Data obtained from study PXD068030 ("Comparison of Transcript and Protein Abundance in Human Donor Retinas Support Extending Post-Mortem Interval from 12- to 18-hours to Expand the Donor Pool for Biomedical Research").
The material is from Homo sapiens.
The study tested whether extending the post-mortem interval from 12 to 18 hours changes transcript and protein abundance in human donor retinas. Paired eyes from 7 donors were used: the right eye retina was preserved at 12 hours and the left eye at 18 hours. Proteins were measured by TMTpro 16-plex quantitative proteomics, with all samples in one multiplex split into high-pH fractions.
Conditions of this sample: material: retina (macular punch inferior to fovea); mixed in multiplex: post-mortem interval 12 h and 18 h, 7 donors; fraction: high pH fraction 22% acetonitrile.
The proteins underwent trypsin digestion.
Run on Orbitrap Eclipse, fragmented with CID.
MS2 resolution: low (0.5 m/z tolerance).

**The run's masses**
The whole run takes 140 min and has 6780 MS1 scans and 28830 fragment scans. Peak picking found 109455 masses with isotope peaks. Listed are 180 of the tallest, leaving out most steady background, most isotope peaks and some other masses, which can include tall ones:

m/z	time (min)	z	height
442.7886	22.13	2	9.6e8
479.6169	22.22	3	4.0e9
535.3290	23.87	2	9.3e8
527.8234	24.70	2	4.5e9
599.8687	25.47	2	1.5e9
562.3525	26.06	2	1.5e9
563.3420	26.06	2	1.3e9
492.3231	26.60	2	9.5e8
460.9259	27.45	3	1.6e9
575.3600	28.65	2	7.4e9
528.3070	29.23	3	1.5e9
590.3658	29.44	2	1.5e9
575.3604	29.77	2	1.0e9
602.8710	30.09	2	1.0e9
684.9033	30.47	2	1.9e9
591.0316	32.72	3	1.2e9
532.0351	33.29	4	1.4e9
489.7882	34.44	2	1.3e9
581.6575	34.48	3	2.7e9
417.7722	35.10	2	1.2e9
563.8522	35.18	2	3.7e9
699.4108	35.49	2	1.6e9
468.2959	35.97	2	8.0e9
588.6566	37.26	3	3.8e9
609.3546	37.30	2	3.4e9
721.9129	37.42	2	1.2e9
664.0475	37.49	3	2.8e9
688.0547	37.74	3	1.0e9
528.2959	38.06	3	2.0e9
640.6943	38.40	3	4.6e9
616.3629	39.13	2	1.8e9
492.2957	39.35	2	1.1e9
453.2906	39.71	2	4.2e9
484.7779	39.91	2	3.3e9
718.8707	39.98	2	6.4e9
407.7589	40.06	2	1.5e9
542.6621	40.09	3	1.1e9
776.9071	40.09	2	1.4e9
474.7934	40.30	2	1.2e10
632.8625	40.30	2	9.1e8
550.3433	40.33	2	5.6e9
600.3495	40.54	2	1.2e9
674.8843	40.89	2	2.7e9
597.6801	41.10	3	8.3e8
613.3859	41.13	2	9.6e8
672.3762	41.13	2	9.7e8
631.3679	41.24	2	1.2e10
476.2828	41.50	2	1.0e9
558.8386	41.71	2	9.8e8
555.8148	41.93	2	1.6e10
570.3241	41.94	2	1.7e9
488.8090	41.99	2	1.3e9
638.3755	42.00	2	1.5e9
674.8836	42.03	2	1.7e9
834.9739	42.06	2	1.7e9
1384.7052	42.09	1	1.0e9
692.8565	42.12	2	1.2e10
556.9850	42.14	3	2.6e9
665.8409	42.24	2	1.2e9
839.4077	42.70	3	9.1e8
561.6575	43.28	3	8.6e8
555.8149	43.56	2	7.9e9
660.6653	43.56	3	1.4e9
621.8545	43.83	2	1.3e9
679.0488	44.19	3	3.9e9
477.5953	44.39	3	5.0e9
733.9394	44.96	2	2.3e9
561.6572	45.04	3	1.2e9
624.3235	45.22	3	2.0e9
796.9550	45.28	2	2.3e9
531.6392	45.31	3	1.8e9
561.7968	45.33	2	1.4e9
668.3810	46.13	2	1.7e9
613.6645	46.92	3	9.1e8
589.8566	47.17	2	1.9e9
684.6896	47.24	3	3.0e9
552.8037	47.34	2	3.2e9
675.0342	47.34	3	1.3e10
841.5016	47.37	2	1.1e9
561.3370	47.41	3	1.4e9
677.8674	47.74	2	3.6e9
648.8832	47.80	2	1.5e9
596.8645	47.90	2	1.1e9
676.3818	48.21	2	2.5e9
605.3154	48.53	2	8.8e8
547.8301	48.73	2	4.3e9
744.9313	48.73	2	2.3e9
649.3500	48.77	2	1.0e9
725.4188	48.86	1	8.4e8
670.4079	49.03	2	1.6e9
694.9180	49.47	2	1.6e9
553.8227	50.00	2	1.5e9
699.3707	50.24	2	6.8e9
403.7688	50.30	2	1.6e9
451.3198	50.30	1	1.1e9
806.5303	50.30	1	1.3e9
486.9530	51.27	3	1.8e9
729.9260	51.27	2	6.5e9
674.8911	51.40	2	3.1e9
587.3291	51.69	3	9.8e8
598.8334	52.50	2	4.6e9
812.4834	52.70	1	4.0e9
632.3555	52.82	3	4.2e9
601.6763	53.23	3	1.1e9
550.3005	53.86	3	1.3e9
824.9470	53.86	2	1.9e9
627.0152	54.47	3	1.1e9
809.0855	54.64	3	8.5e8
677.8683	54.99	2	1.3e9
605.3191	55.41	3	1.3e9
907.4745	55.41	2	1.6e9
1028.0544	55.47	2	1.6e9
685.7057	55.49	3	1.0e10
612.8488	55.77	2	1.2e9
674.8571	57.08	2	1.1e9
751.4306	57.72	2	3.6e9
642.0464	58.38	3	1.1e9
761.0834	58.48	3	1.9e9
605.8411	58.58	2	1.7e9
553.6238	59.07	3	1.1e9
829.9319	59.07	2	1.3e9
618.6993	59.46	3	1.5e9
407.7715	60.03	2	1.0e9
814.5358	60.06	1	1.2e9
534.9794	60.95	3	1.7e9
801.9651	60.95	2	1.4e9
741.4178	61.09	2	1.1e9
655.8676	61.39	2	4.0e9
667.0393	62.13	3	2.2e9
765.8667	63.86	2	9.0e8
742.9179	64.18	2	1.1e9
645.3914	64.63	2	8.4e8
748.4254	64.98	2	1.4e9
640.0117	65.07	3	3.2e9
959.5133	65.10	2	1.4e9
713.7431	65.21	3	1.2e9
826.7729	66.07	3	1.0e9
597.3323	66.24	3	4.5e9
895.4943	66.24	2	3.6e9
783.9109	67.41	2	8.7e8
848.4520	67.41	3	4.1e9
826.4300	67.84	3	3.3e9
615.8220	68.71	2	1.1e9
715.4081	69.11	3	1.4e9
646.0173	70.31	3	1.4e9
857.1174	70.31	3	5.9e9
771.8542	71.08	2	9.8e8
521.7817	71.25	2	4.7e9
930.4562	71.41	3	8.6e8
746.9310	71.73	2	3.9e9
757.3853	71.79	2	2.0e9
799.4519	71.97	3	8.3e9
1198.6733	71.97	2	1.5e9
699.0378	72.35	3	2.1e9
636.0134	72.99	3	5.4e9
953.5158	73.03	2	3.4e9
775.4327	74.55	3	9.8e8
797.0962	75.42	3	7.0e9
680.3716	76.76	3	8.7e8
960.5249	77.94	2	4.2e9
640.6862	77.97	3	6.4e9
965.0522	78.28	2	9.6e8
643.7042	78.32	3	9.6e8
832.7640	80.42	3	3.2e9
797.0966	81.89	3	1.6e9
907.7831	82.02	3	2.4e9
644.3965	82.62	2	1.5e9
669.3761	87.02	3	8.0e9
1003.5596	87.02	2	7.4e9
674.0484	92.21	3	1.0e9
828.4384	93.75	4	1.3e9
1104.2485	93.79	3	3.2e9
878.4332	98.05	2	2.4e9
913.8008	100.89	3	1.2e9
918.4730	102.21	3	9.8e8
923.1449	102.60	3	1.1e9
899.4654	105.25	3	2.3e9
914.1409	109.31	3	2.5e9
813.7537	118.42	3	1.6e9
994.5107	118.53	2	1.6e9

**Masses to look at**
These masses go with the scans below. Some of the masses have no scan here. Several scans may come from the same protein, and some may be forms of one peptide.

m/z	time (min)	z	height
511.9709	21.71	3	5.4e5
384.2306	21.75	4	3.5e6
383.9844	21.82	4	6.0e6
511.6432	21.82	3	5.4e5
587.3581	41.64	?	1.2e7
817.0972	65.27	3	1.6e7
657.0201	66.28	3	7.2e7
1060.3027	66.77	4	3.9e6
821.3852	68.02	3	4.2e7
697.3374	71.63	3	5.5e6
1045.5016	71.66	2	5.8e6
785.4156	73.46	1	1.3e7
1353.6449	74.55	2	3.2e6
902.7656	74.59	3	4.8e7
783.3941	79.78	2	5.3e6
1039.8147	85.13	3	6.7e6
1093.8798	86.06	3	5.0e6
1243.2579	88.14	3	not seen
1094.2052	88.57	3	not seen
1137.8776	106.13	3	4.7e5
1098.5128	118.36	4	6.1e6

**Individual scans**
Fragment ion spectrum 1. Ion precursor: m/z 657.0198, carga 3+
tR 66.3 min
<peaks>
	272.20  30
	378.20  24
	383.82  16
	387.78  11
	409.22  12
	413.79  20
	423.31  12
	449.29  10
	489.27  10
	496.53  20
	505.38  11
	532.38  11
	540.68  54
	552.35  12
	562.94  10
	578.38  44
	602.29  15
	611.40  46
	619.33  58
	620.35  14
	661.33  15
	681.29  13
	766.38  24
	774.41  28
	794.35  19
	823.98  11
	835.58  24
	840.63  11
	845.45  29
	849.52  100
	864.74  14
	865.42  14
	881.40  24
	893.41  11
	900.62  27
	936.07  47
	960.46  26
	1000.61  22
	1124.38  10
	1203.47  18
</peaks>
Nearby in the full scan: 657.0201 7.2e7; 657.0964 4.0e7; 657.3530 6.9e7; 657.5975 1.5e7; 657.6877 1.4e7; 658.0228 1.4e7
Best match: [+304.2071]-LNELADQDFPLHPR (high)
From: Tripartite motif-containing protein 2 (TRIM2, Q9C040)
Ions assigned:
m/z 272.20: y2
m/z 409.22: y3
m/z 619.33: y5
m/z 766.38: y6
m/z 383.82: y6²⁺
m/z 881.40: y7
m/z 505.38: y8²⁺
m/z 1124.38: y9
m/z 562.94: y9²⁺
m/z 532.38: b2
m/z 661.33: b3
m/z 774.41: b4
m/z 845.45: b5
m/z 423.31: b5²⁺
m/z 960.46: b6
m/z 1203.47: b8
m/z 849.52: b12²⁺
m/z 840.63: b12-H2O²⁺
m/z 602.29: b8²⁺ or y5-NH3
m/z 620.35: y5 13C

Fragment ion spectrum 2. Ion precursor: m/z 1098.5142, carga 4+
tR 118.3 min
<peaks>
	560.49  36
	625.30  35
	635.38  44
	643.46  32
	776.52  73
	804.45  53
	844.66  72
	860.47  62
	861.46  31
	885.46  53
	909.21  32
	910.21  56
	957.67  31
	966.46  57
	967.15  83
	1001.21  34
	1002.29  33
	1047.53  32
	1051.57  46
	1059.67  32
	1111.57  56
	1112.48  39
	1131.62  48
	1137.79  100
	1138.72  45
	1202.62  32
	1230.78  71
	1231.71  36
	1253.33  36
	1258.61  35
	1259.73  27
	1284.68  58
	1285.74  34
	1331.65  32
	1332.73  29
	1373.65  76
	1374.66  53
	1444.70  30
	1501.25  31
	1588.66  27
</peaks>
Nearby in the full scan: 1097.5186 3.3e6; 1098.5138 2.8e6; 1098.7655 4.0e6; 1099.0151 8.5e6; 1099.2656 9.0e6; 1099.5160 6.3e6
Best match: [+304.2071]-SLGQNPTEAELQDMINEVDADGN[+0.9840]GTIDFPEFLTM[+15.9949]MAR (very low); or [+304.2071]-SLGQNPTEAELQDMINEVDADGN[+0.9840]GTIDFPEFLTMM[+15.9949]AR (very low)
Positional isomers that this scan does not fully resolve.
From: Calmodulin-1 (CALM1, P0DP23), if the peptide is right
Ions assigned (first sequence):
m/z 625.30: y5
m/z 885.46: y7
m/z 1111.57: y9
m/z 1258.61: y10
m/z 1373.65: y11
m/z 1059.67: y19²⁺
m/z 804.45: b5
m/z 1131.62: b8
m/z 1202.62: b9
m/z 1331.65: b10
m/z 1444.70: b11
m/z 1137.79: b18²⁺
m/z 966.46: y17²⁺ or b15²⁺
m/z 1230.78: b20²⁺ or y22²⁺
m/z 1112.48: y9 13C
m/z 1259.73: y10 13C
m/z 1332.73: b10 13C
m/z 1374.66: y11 13C

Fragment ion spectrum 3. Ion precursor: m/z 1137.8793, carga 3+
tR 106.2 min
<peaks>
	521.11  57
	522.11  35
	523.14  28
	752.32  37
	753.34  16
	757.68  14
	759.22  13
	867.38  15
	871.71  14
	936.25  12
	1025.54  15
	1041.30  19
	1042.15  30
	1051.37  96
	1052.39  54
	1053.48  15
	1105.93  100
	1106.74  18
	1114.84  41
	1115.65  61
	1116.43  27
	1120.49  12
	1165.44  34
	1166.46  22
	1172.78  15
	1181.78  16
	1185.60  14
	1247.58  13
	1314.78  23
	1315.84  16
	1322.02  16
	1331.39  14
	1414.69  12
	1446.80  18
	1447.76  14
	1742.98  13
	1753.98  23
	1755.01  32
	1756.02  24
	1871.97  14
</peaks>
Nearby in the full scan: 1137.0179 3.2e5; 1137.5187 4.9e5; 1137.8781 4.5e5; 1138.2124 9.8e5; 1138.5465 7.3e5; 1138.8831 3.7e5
Best match: [+304.2071]-QQLVELVAEQADLEQTFNPSDPDC[+47.9847]VDR (very low)
From: Apoptosis inhibitor 5 (API5, Q9BZZ5), if the peptide is right
Ions assigned:
m/z 752.32: y6
m/z 867.38: y7
m/z 1051.37: y9
m/z 1165.44: y10
m/z 1114.84: b7
m/z 1185.60: b8
m/z 1314.78: b9
m/z 757.68: b11²⁺
m/z 871.71: b13²⁺
m/z 936.25: b14²⁺
m/z 753.34: y6 13C
m/z 1052.39: y9 13C
m/z 1166.46: y10 13C
m/z 1315.84: b9 13C

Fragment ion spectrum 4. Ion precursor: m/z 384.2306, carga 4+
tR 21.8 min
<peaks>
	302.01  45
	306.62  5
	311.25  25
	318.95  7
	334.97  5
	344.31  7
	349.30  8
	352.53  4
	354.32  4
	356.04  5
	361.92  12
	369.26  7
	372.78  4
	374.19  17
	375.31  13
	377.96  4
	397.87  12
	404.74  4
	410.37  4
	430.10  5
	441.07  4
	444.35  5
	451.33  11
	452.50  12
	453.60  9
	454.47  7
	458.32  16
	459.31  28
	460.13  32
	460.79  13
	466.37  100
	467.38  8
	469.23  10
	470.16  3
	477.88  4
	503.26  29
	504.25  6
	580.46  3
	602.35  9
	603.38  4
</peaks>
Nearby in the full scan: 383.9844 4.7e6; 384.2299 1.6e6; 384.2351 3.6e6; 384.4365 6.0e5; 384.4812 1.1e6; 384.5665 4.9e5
Best match: [+304.2071]-K[+304.2071]GHVEQ[+0.9840]AR (fairly high)
From: Tetratricopeptide repeat protein 8 (TTC8, Q8TAM2)
Ions assigned:
m/z 302.01: y5²⁺
m/z 397.87: b2²⁺
m/z 466.37: b3²⁺

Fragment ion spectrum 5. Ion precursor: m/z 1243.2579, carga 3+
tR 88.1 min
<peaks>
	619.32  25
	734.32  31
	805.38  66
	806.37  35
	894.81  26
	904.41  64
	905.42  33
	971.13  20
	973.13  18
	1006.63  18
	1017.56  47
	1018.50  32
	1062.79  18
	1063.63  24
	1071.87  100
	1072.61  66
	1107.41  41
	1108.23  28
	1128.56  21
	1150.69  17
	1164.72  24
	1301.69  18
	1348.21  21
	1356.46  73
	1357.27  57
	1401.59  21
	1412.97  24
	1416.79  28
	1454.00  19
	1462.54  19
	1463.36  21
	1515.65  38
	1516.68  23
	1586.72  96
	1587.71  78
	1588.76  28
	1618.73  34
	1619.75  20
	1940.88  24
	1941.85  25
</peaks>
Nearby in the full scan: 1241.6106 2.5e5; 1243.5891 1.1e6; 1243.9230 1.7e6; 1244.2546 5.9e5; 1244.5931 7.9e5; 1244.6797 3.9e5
Best match: [+304.2071]-FGSN[+0.9840]GEGN[+0.9840]GQFNAPTGVAVDSNGNIIVADWGNSR (low); or [+304.2071]-FGSNGEGN[+0.9840]GQFN[+0.9840]APTGVAVDSNGNIIVADWGNSR (very low); or [+304.2071]-FGSN[+0.9840]GEGNGQFN[+0.9840]APTGVAVDSNGNIIVADWGNSR (very low)
Positional isomers that this scan does not fully resolve.
From: Tripartite motif-containing protein 2 (TRIM2, Q9C040), if the peptide is right
Ions assigned (first sequence):
m/z 619.32: y5
m/z 734.32: y6
m/z 805.38: y7
m/z 904.41: y8
m/z 1017.56: y9
m/z 1301.69: y12
m/z 894.81: y17²⁺
m/z 1071.87: y21²⁺
m/z 1107.41: y22²⁺
m/z 1401.59: b11
m/z 1515.65: b12
m/z 1586.72: b13
m/z 1940.88: b17
m/z 971.13: b17²⁺
m/z 1006.63: b18²⁺
m/z 1356.46: b25²⁺
m/z 1412.97: b26²⁺
m/z 1462.54: b27²⁺
m/z 806.37: y7 13C
m/z 905.42: y8 13C
m/z 1018.50: y9 13C
m/z 1516.68: b12 13C
m/z 1587.71: b13 13C
m/z 1941.85: b17 13C

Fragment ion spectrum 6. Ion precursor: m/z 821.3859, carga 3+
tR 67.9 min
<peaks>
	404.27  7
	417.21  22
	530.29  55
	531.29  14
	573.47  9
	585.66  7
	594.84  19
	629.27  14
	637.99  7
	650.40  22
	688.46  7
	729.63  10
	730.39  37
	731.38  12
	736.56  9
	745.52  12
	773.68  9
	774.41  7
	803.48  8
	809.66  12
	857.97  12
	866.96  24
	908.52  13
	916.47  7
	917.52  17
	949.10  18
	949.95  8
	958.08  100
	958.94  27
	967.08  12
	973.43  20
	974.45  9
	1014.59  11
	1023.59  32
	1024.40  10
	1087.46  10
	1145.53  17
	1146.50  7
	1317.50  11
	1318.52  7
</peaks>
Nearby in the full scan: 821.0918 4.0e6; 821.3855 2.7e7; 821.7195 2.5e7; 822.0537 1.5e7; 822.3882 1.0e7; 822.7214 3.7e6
Best match: [+304.2071]-VYC[+57.0215]DMNTEN[+0.9840]GGWTVIQNR (low)
From: Fibrinogen beta chain (FGB, P02675), if the peptide is right
Ions assigned:
m/z 417.21: y3
m/z 530.29: y4
m/z 629.27: y5
m/z 730.39: y6
m/z 916.47: y7
m/z 1145.53: y10
m/z 573.47: y10²⁺
m/z 637.99: y11²⁺
m/z 688.46: y12²⁺
m/z 404.27: b1
m/z 1087.46: b6
m/z 594.84: b7²⁺
m/z 1317.50: b8
m/z 773.68: b11²⁺
m/z 866.96: b12²⁺
m/z 917.52: b13²⁺
m/z 967.08: b14²⁺
m/z 1023.59: b15²⁺
m/z 857.97: b12-H2O²⁺
m/z 908.52: b13-H2O²⁺
m/z 958.08: b14-H2O²⁺
m/z 1014.59: b15-H2O²⁺
m/z 736.56: y13-H2O²⁺ or b10-H2O²⁺
m/z 745.52: y13²⁺ or b10²⁺
m/z 973.43: b5 or y8
m/z 531.29: y4 13C
m/z 731.38: y6 13C
m/z 1146.50: y10 13C
m/z 1318.52: b8 13C

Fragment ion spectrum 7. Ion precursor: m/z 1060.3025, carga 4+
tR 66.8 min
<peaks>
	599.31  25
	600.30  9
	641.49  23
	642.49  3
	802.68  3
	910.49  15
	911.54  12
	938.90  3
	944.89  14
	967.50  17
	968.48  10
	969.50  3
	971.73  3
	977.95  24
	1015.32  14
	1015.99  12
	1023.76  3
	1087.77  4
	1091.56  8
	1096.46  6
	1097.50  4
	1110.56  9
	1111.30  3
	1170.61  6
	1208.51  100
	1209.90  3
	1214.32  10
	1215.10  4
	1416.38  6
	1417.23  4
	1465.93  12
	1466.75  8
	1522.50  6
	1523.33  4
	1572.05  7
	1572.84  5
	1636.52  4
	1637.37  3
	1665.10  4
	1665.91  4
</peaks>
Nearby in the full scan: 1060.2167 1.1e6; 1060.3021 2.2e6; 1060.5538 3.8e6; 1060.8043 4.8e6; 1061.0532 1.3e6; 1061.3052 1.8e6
Best match: [+304.2071]-SC[+57.0215]LSPK[+304.2071]PPQGQEQQGQEDEVVLVEGPTLPETPR (fairly high)
From: NFATC2-interacting protein (NFATC2IP, Q8NCF5)
Ions assigned:
m/z 599.31: y5
m/z 910.49: y8
m/z 967.50: y9
m/z 1096.46: y10
m/z 641.49: b6²⁺
m/z 802.68: b9²⁺
m/z 1023.76: b13²⁺
m/z 1087.77: b14²⁺
m/z 1416.38: b20²⁺
m/z 1465.93: b21²⁺
m/z 1522.50: b22²⁺
m/z 1572.05: b23²⁺
m/z 1636.52: b24²⁺
m/z 1665.10: b25²⁺
m/z 600.30: y5 13C
m/z 968.48: y9 13C
m/z 1097.50: y10 13C

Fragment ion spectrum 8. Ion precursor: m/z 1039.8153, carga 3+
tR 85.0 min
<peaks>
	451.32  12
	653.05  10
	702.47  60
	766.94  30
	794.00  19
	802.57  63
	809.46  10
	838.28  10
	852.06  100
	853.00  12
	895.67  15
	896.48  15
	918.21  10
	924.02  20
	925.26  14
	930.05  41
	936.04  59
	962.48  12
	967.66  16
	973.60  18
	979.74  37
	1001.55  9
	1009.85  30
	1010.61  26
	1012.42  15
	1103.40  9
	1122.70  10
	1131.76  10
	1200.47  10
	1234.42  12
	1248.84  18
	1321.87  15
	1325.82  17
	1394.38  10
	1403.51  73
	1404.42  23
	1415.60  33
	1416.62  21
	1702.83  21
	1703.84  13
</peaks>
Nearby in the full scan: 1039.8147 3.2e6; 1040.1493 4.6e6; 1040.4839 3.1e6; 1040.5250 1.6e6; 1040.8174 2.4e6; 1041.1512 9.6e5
Best match: [+304.2071]-NSVDELNNNVEAVSQTSSSSFQYMY (fairly high)
From: Fibrinogen beta chain (FGB, P02675)
Ions assigned:
m/z 838.28: y6
m/z 1012.42: y8
m/z 1200.47: y10
m/z 1415.60: y12
m/z 962.48: b6
m/z 653.05: b9²⁺
m/z 766.94: b11²⁺
m/z 802.57: b12²⁺
m/z 1702.83: b13
m/z 852.06: b13²⁺
m/z 895.67: b14²⁺
m/z 1009.85: b16²⁺
m/z 1321.87: b22²⁺
m/z 1403.51: b23²⁺
m/z 1131.76: b19-H2O²⁺
m/z 1248.84: b21-H2O²⁺
m/z 1394.38: b23-H2O²⁺
m/z 702.47: b10²⁺ or b4-H2O
m/z 1416.62: y12 13C
m/z 1703.84: b13 13C

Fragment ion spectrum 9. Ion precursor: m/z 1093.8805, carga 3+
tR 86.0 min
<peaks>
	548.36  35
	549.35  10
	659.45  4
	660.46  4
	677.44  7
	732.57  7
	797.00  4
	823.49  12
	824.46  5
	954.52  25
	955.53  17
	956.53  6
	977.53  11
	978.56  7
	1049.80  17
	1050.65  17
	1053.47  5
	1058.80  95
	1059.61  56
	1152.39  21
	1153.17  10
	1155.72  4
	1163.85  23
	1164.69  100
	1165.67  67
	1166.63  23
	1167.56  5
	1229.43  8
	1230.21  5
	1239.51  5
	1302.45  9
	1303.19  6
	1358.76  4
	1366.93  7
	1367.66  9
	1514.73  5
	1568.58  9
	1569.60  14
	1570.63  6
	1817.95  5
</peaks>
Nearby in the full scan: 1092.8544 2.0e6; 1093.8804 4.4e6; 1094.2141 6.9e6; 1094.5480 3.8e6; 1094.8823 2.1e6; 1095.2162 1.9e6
Best match: [+304.2071]-LLEYMPLPPEEAEN[+0.9840]GENAGNEEPK[+304.2071] (low); or [+304.2071]-LLEYMPLPPEEAENGENAGN[+0.9840]EEPK[+304.2071] (very low); or [+304.2071]-LLEYMPLPPEEAENGEN[+0.9840]AGNEEPK[+304.2071] (very low)
Positional isomers that this scan does not fully resolve.
From: Apoptosis inhibitor 5 (API5, Q9BZZ5), if the peptide is right
Ions assigned (first sequence):
m/z 548.36: y2
m/z 677.44: y3
m/z 977.53: y6
m/z 732.57: y11²⁺
m/z 797.00: y12²⁺
m/z 1058.80: y17²⁺
m/z 1163.85: y19²⁺
m/z 660.46: b3
m/z 823.49: b4
m/z 954.52: b5
m/z 1164.69: b7
m/z 1358.76: b9
m/z 1152.39: b18²⁺
m/z 1302.45: b21²⁺
m/z 659.45: y3-H2O
m/z 1050.65: b16-H2O²⁺
m/z 549.35: y2 13C
m/z 824.46: b4 13C
m/z 955.53: b5 13C
m/z 978.56: y6 13C
m/z 1165.67: b7 13C

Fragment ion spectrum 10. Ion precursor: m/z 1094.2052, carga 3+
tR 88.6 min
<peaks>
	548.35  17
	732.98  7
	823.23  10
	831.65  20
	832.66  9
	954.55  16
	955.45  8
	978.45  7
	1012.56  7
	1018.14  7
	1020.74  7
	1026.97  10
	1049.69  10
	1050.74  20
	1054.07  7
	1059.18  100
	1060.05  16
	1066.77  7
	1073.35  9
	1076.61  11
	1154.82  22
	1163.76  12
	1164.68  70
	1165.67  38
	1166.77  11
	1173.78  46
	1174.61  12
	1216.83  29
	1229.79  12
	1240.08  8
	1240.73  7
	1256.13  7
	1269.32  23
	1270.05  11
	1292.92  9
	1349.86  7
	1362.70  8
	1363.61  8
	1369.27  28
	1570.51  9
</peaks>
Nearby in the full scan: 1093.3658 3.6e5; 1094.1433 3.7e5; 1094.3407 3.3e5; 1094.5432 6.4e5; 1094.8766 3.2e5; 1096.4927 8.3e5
Best match: [+304.2071]-LLEYMPLPPEEAEN[+0.9840]GENAGN[+0.9840]EEPK[+304.2071] (medium)
From: Apoptosis inhibitor 5 (API5, Q9BZZ5), if the peptide is right
Ions assigned:
m/z 548.35: y2
m/z 978.45: y6
m/z 1049.69: y7
m/z 1163.76: y8
m/z 1349.86: y10
m/z 732.98: y11²⁺
m/z 1059.18: y17²⁺
m/z 1229.79: y20²⁺
m/z 954.55: b5
m/z 1164.68: b7
m/z 1050.74: b16-H2O²⁺ or y17-NH3²⁺
m/z 955.45: b5 13C
m/z 1165.67: b7 13C

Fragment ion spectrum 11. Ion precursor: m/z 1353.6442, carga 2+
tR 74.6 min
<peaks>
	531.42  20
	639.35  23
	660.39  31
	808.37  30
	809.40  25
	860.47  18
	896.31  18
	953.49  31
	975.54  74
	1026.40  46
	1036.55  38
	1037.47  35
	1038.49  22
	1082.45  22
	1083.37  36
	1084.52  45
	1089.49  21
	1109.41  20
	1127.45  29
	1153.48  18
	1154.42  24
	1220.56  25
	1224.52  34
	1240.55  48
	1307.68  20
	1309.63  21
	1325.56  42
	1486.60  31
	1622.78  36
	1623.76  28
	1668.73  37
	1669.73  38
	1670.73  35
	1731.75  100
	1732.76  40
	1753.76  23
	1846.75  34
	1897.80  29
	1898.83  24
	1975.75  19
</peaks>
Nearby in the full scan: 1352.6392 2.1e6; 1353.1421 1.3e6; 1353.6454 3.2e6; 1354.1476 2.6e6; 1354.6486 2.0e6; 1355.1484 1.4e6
Best match: [+304.2071]-LIEAEDNMNC[+57.0215]QMSNITVTYR (high)
From: Small nuclear ribonucleoprotein Sm D3 (SNRPD3, P62318)
Ions assigned:
m/z 639.35: y5
m/z 953.49: y8
m/z 1084.52: y9
m/z 1486.60: y12
m/z 1731.75: y14
m/z 1846.75: y15
m/z 1975.75: y16
m/z 531.42: b2
m/z 660.39: b3
m/z 860.47: b5
m/z 975.54: b6
m/z 1089.49: b7
m/z 1220.56: b8
m/z 1622.78: b11
m/z 1753.76: b12
m/z 1623.76: b11 13C
m/z 1732.76: y14 13C

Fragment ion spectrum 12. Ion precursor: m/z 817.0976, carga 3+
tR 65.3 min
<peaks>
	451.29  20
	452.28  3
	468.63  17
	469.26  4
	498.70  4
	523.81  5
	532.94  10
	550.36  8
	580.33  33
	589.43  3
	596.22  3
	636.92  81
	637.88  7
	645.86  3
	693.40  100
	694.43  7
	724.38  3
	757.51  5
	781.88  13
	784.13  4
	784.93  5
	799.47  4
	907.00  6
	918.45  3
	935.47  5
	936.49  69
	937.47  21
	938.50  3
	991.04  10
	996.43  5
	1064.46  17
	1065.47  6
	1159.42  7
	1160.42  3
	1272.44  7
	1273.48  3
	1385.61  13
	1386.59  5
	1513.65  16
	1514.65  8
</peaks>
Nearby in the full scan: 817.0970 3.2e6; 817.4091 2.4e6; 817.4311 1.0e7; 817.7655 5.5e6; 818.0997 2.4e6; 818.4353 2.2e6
Best match: [+304.2071]-GGETSEMYLIQPDSSVK[+304.2071] (high)
From: Fibrinogen beta chain (FGB, P02675)
Ions assigned:
m/z 451.29: y1
m/z 550.36: y2
m/z 724.38: y4
m/z 936.49: y6
m/z 468.63: y6²⁺
m/z 1064.46: y7
m/z 532.94: y7²⁺
m/z 589.43: y8²⁺
m/z 645.86: y9²⁺
m/z 996.43: b7
m/z 498.70: b7²⁺
m/z 1159.42: b8
m/z 580.33: b8²⁺
m/z 1272.44: b9
m/z 636.92: b9²⁺
m/z 1385.61: b10
m/z 693.40: b10²⁺
m/z 1513.65: b11
m/z 757.51: b11²⁺
m/z 907.00: b14²⁺
m/z 918.45: y6-H2O
m/z 991.04: b16-H2O²⁺
m/z 452.28: y1 13C
m/z 937.47: y6 13C
m/z 1065.47: y7 13C
m/z 1160.42: b8 13C
m/z 1273.48: b9 13C
m/z 1386.59: b10 13C
m/z 1514.65: b11 13C

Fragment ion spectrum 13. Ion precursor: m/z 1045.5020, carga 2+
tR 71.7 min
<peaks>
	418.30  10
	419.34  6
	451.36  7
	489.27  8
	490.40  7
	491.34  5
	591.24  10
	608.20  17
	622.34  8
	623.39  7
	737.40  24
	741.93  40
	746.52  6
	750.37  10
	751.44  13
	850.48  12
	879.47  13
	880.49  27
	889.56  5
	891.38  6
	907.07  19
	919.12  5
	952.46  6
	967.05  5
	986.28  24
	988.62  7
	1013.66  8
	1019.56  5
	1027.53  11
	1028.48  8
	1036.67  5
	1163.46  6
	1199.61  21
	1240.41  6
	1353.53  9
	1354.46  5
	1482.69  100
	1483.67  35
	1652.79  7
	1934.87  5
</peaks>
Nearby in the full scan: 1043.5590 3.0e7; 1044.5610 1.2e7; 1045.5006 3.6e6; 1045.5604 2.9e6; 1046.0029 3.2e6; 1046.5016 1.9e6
Best match: NYC[+57.0215]GLPGEYWLGNDK[+304.2071] (high)
From: Fibrinogen beta chain (FGB, P02675)
Ions assigned:
m/z 451.36: y1
m/z 737.40: y4
m/z 850.48: y5
m/z 1199.61: y7
m/z 1482.69: y10
m/z 741.93: y10²⁺
m/z 1652.79: y12
m/z 907.07: y13²⁺
m/z 988.62: y14²⁺
m/z 608.20: b5
m/z 891.38: b8
m/z 1240.41: b10
m/z 1353.53: b11
m/z 1019.56: y6-NH3
m/z 591.24: b5-NH3
m/z 1354.46: b11 13C
m/z 1483.67: y10 13C

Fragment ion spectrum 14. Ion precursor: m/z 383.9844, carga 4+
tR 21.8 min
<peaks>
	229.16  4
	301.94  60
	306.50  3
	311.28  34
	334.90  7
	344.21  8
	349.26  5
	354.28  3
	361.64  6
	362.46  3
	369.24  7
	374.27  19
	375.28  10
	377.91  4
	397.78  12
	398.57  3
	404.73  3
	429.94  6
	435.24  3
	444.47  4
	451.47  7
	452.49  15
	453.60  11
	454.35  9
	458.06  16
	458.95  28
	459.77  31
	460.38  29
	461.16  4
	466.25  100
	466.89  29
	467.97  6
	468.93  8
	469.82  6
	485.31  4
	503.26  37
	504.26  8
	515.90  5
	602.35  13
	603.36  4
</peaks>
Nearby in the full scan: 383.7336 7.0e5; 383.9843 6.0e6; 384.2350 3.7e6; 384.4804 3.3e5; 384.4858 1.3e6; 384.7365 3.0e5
Relative to scan 4, this peptide measures about 0.98 Da lighter. Recurring here: scan 4's b2²⁺, b3²⁺ and y5²⁺.
Best match: [+304.2071]-K[+304.2071]GHVEQAR (fairly high)
From: Tetratricopeptide repeat protein 8 (TTC8, Q8TAM2)
Ions assigned:
m/z 374.27: y3
m/z 503.26: y4
m/z 602.35: y5
m/z 301.94: y5²⁺
m/z 397.78: b2²⁺
m/z 466.25: b3²⁺
m/z 515.90: b4²⁺
m/z 504.26: y4 13C
m/z 603.36: y5 13C

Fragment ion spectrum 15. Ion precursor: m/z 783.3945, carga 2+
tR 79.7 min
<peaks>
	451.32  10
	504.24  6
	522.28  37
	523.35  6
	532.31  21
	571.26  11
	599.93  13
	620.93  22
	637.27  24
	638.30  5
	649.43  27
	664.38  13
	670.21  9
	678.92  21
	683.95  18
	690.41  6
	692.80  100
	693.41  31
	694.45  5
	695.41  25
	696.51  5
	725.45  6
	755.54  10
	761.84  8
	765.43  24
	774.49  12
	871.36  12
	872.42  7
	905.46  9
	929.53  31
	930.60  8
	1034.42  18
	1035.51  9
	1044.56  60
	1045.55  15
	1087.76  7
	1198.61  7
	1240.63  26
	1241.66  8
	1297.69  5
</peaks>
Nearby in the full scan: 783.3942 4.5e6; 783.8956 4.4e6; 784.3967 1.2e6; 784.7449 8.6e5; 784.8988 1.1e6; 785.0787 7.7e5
Best match: [+304.2071]-GAVYSFDPVGSY (high)
From: Proteasome subunit beta type-1 (PSMB1, P20618)
Ions assigned:
m/z 522.28: y5
m/z 637.27: y6
m/z 871.36: y8
m/z 1034.42: y9
m/z 532.31: b3
m/z 695.41: b4
m/z 929.53: b6
m/z 1044.56: b7
m/z 1240.63: b9
m/z 1297.69: b10
m/z 765.43: b5-NH3
m/z 774.49: prec-H2O²⁺
m/z 523.35: y5 13C
m/z 638.30: y6 13C
m/z 696.51: b4 13C
m/z 872.42: y8 13C
m/z 930.60: b6 13C
m/z 1035.51: y9 13C
m/z 1045.55: b7 13C
m/z 1241.66: b9 13C

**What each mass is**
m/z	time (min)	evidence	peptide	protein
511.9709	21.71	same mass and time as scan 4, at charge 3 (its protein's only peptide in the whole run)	[+304.2071]-K[+304.2071]GHVEQ[+0.9840]AR	TTC8 (rests on one peptide)
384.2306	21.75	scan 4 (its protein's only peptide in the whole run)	[+304.2071]-K[+304.2071]GHVEQ[+0.9840]AR	TTC8 (rests on one peptide)
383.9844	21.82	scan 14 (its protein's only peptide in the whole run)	[+304.2071]-K[+304.2071]GHVEQAR	TTC8 (rests on one peptide)
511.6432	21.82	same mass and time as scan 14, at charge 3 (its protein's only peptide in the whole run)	[+304.2071]-K[+304.2071]GHVEQAR	TTC8 (rests on one peptide)
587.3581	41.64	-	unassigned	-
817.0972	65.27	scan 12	[+304.2071]-GGETSEMYLIQPDSSVK[+304.2071]	FGB
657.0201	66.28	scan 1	[+304.2071]-LNELADQDFPLHPR	TRIM2
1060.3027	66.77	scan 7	[+304.2071]-SC[+57.0215]LSPK[+304.2071]PPQGQEQQGQEDEVVLVEGPTLPETPR	NFATC2IP
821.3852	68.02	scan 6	[+304.2071]-VYC[+57.0215]DMNTEN[+0.9840]GGWTVIQNR (only a guess)	FGB, if the peptide is right
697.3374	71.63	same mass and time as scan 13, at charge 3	NYC[+57.0215]GLPGEYWLGNDK[+304.2071]	FGB
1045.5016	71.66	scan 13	NYC[+57.0215]GLPGEYWLGNDK[+304.2071]	FGB
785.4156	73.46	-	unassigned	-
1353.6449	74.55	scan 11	[+304.2071]-LIEAEDNMNC[+57.0215]QMSNITVTYR	SNRPD3
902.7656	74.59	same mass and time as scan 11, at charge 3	[+304.2071]-LIEAEDNMNC[+57.0215]QMSNITVTYR	SNRPD3
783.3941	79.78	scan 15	[+304.2071]-GAVYSFDPVGSY	PSMB1
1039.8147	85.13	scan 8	[+304.2071]-NSVDELNNNVEAVSQTSSSSFQYMY	FGB
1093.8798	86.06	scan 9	[+304.2071]-LLEYMPLPPEEAEN[+0.9840]GENAGNEEPK[+304.2071] (only a guess)	API5, if the peptide is right
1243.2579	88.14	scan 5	[+304.2071]-FGSN[+0.9840]GEGN[+0.9840]GQFNAPTGVAVDSNGNIIVADWGNSR (only a guess)	TRIM2, if the peptide is right
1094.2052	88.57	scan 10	[+304.2071]-LLEYMPLPPEEAEN[+0.9840]GENAGN[+0.9840]EEPK[+304.2071] (uncertain)	API5, if the peptide is right
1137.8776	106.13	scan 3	[+304.2071]-QQLVELVAEQADLEQTFNPSDPDC[+47.9847]VDR (only a guess)	API5, if the peptide is right
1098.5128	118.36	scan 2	[+304.2071]-SLGQNPTEAELQDMINEVDADGN[+0.9840]GTIDFPEFLTM[+15.9949]MAR (only a guess)	CALM1, if the peptide is right

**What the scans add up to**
- Scans 8, 12 and 13: 3 peptides of Fibrinogen beta chain (FGB, P02675). These scans cover residues 125-149, 248-264 and 314-328 of its 491 residues. Scan 6 may belong here too.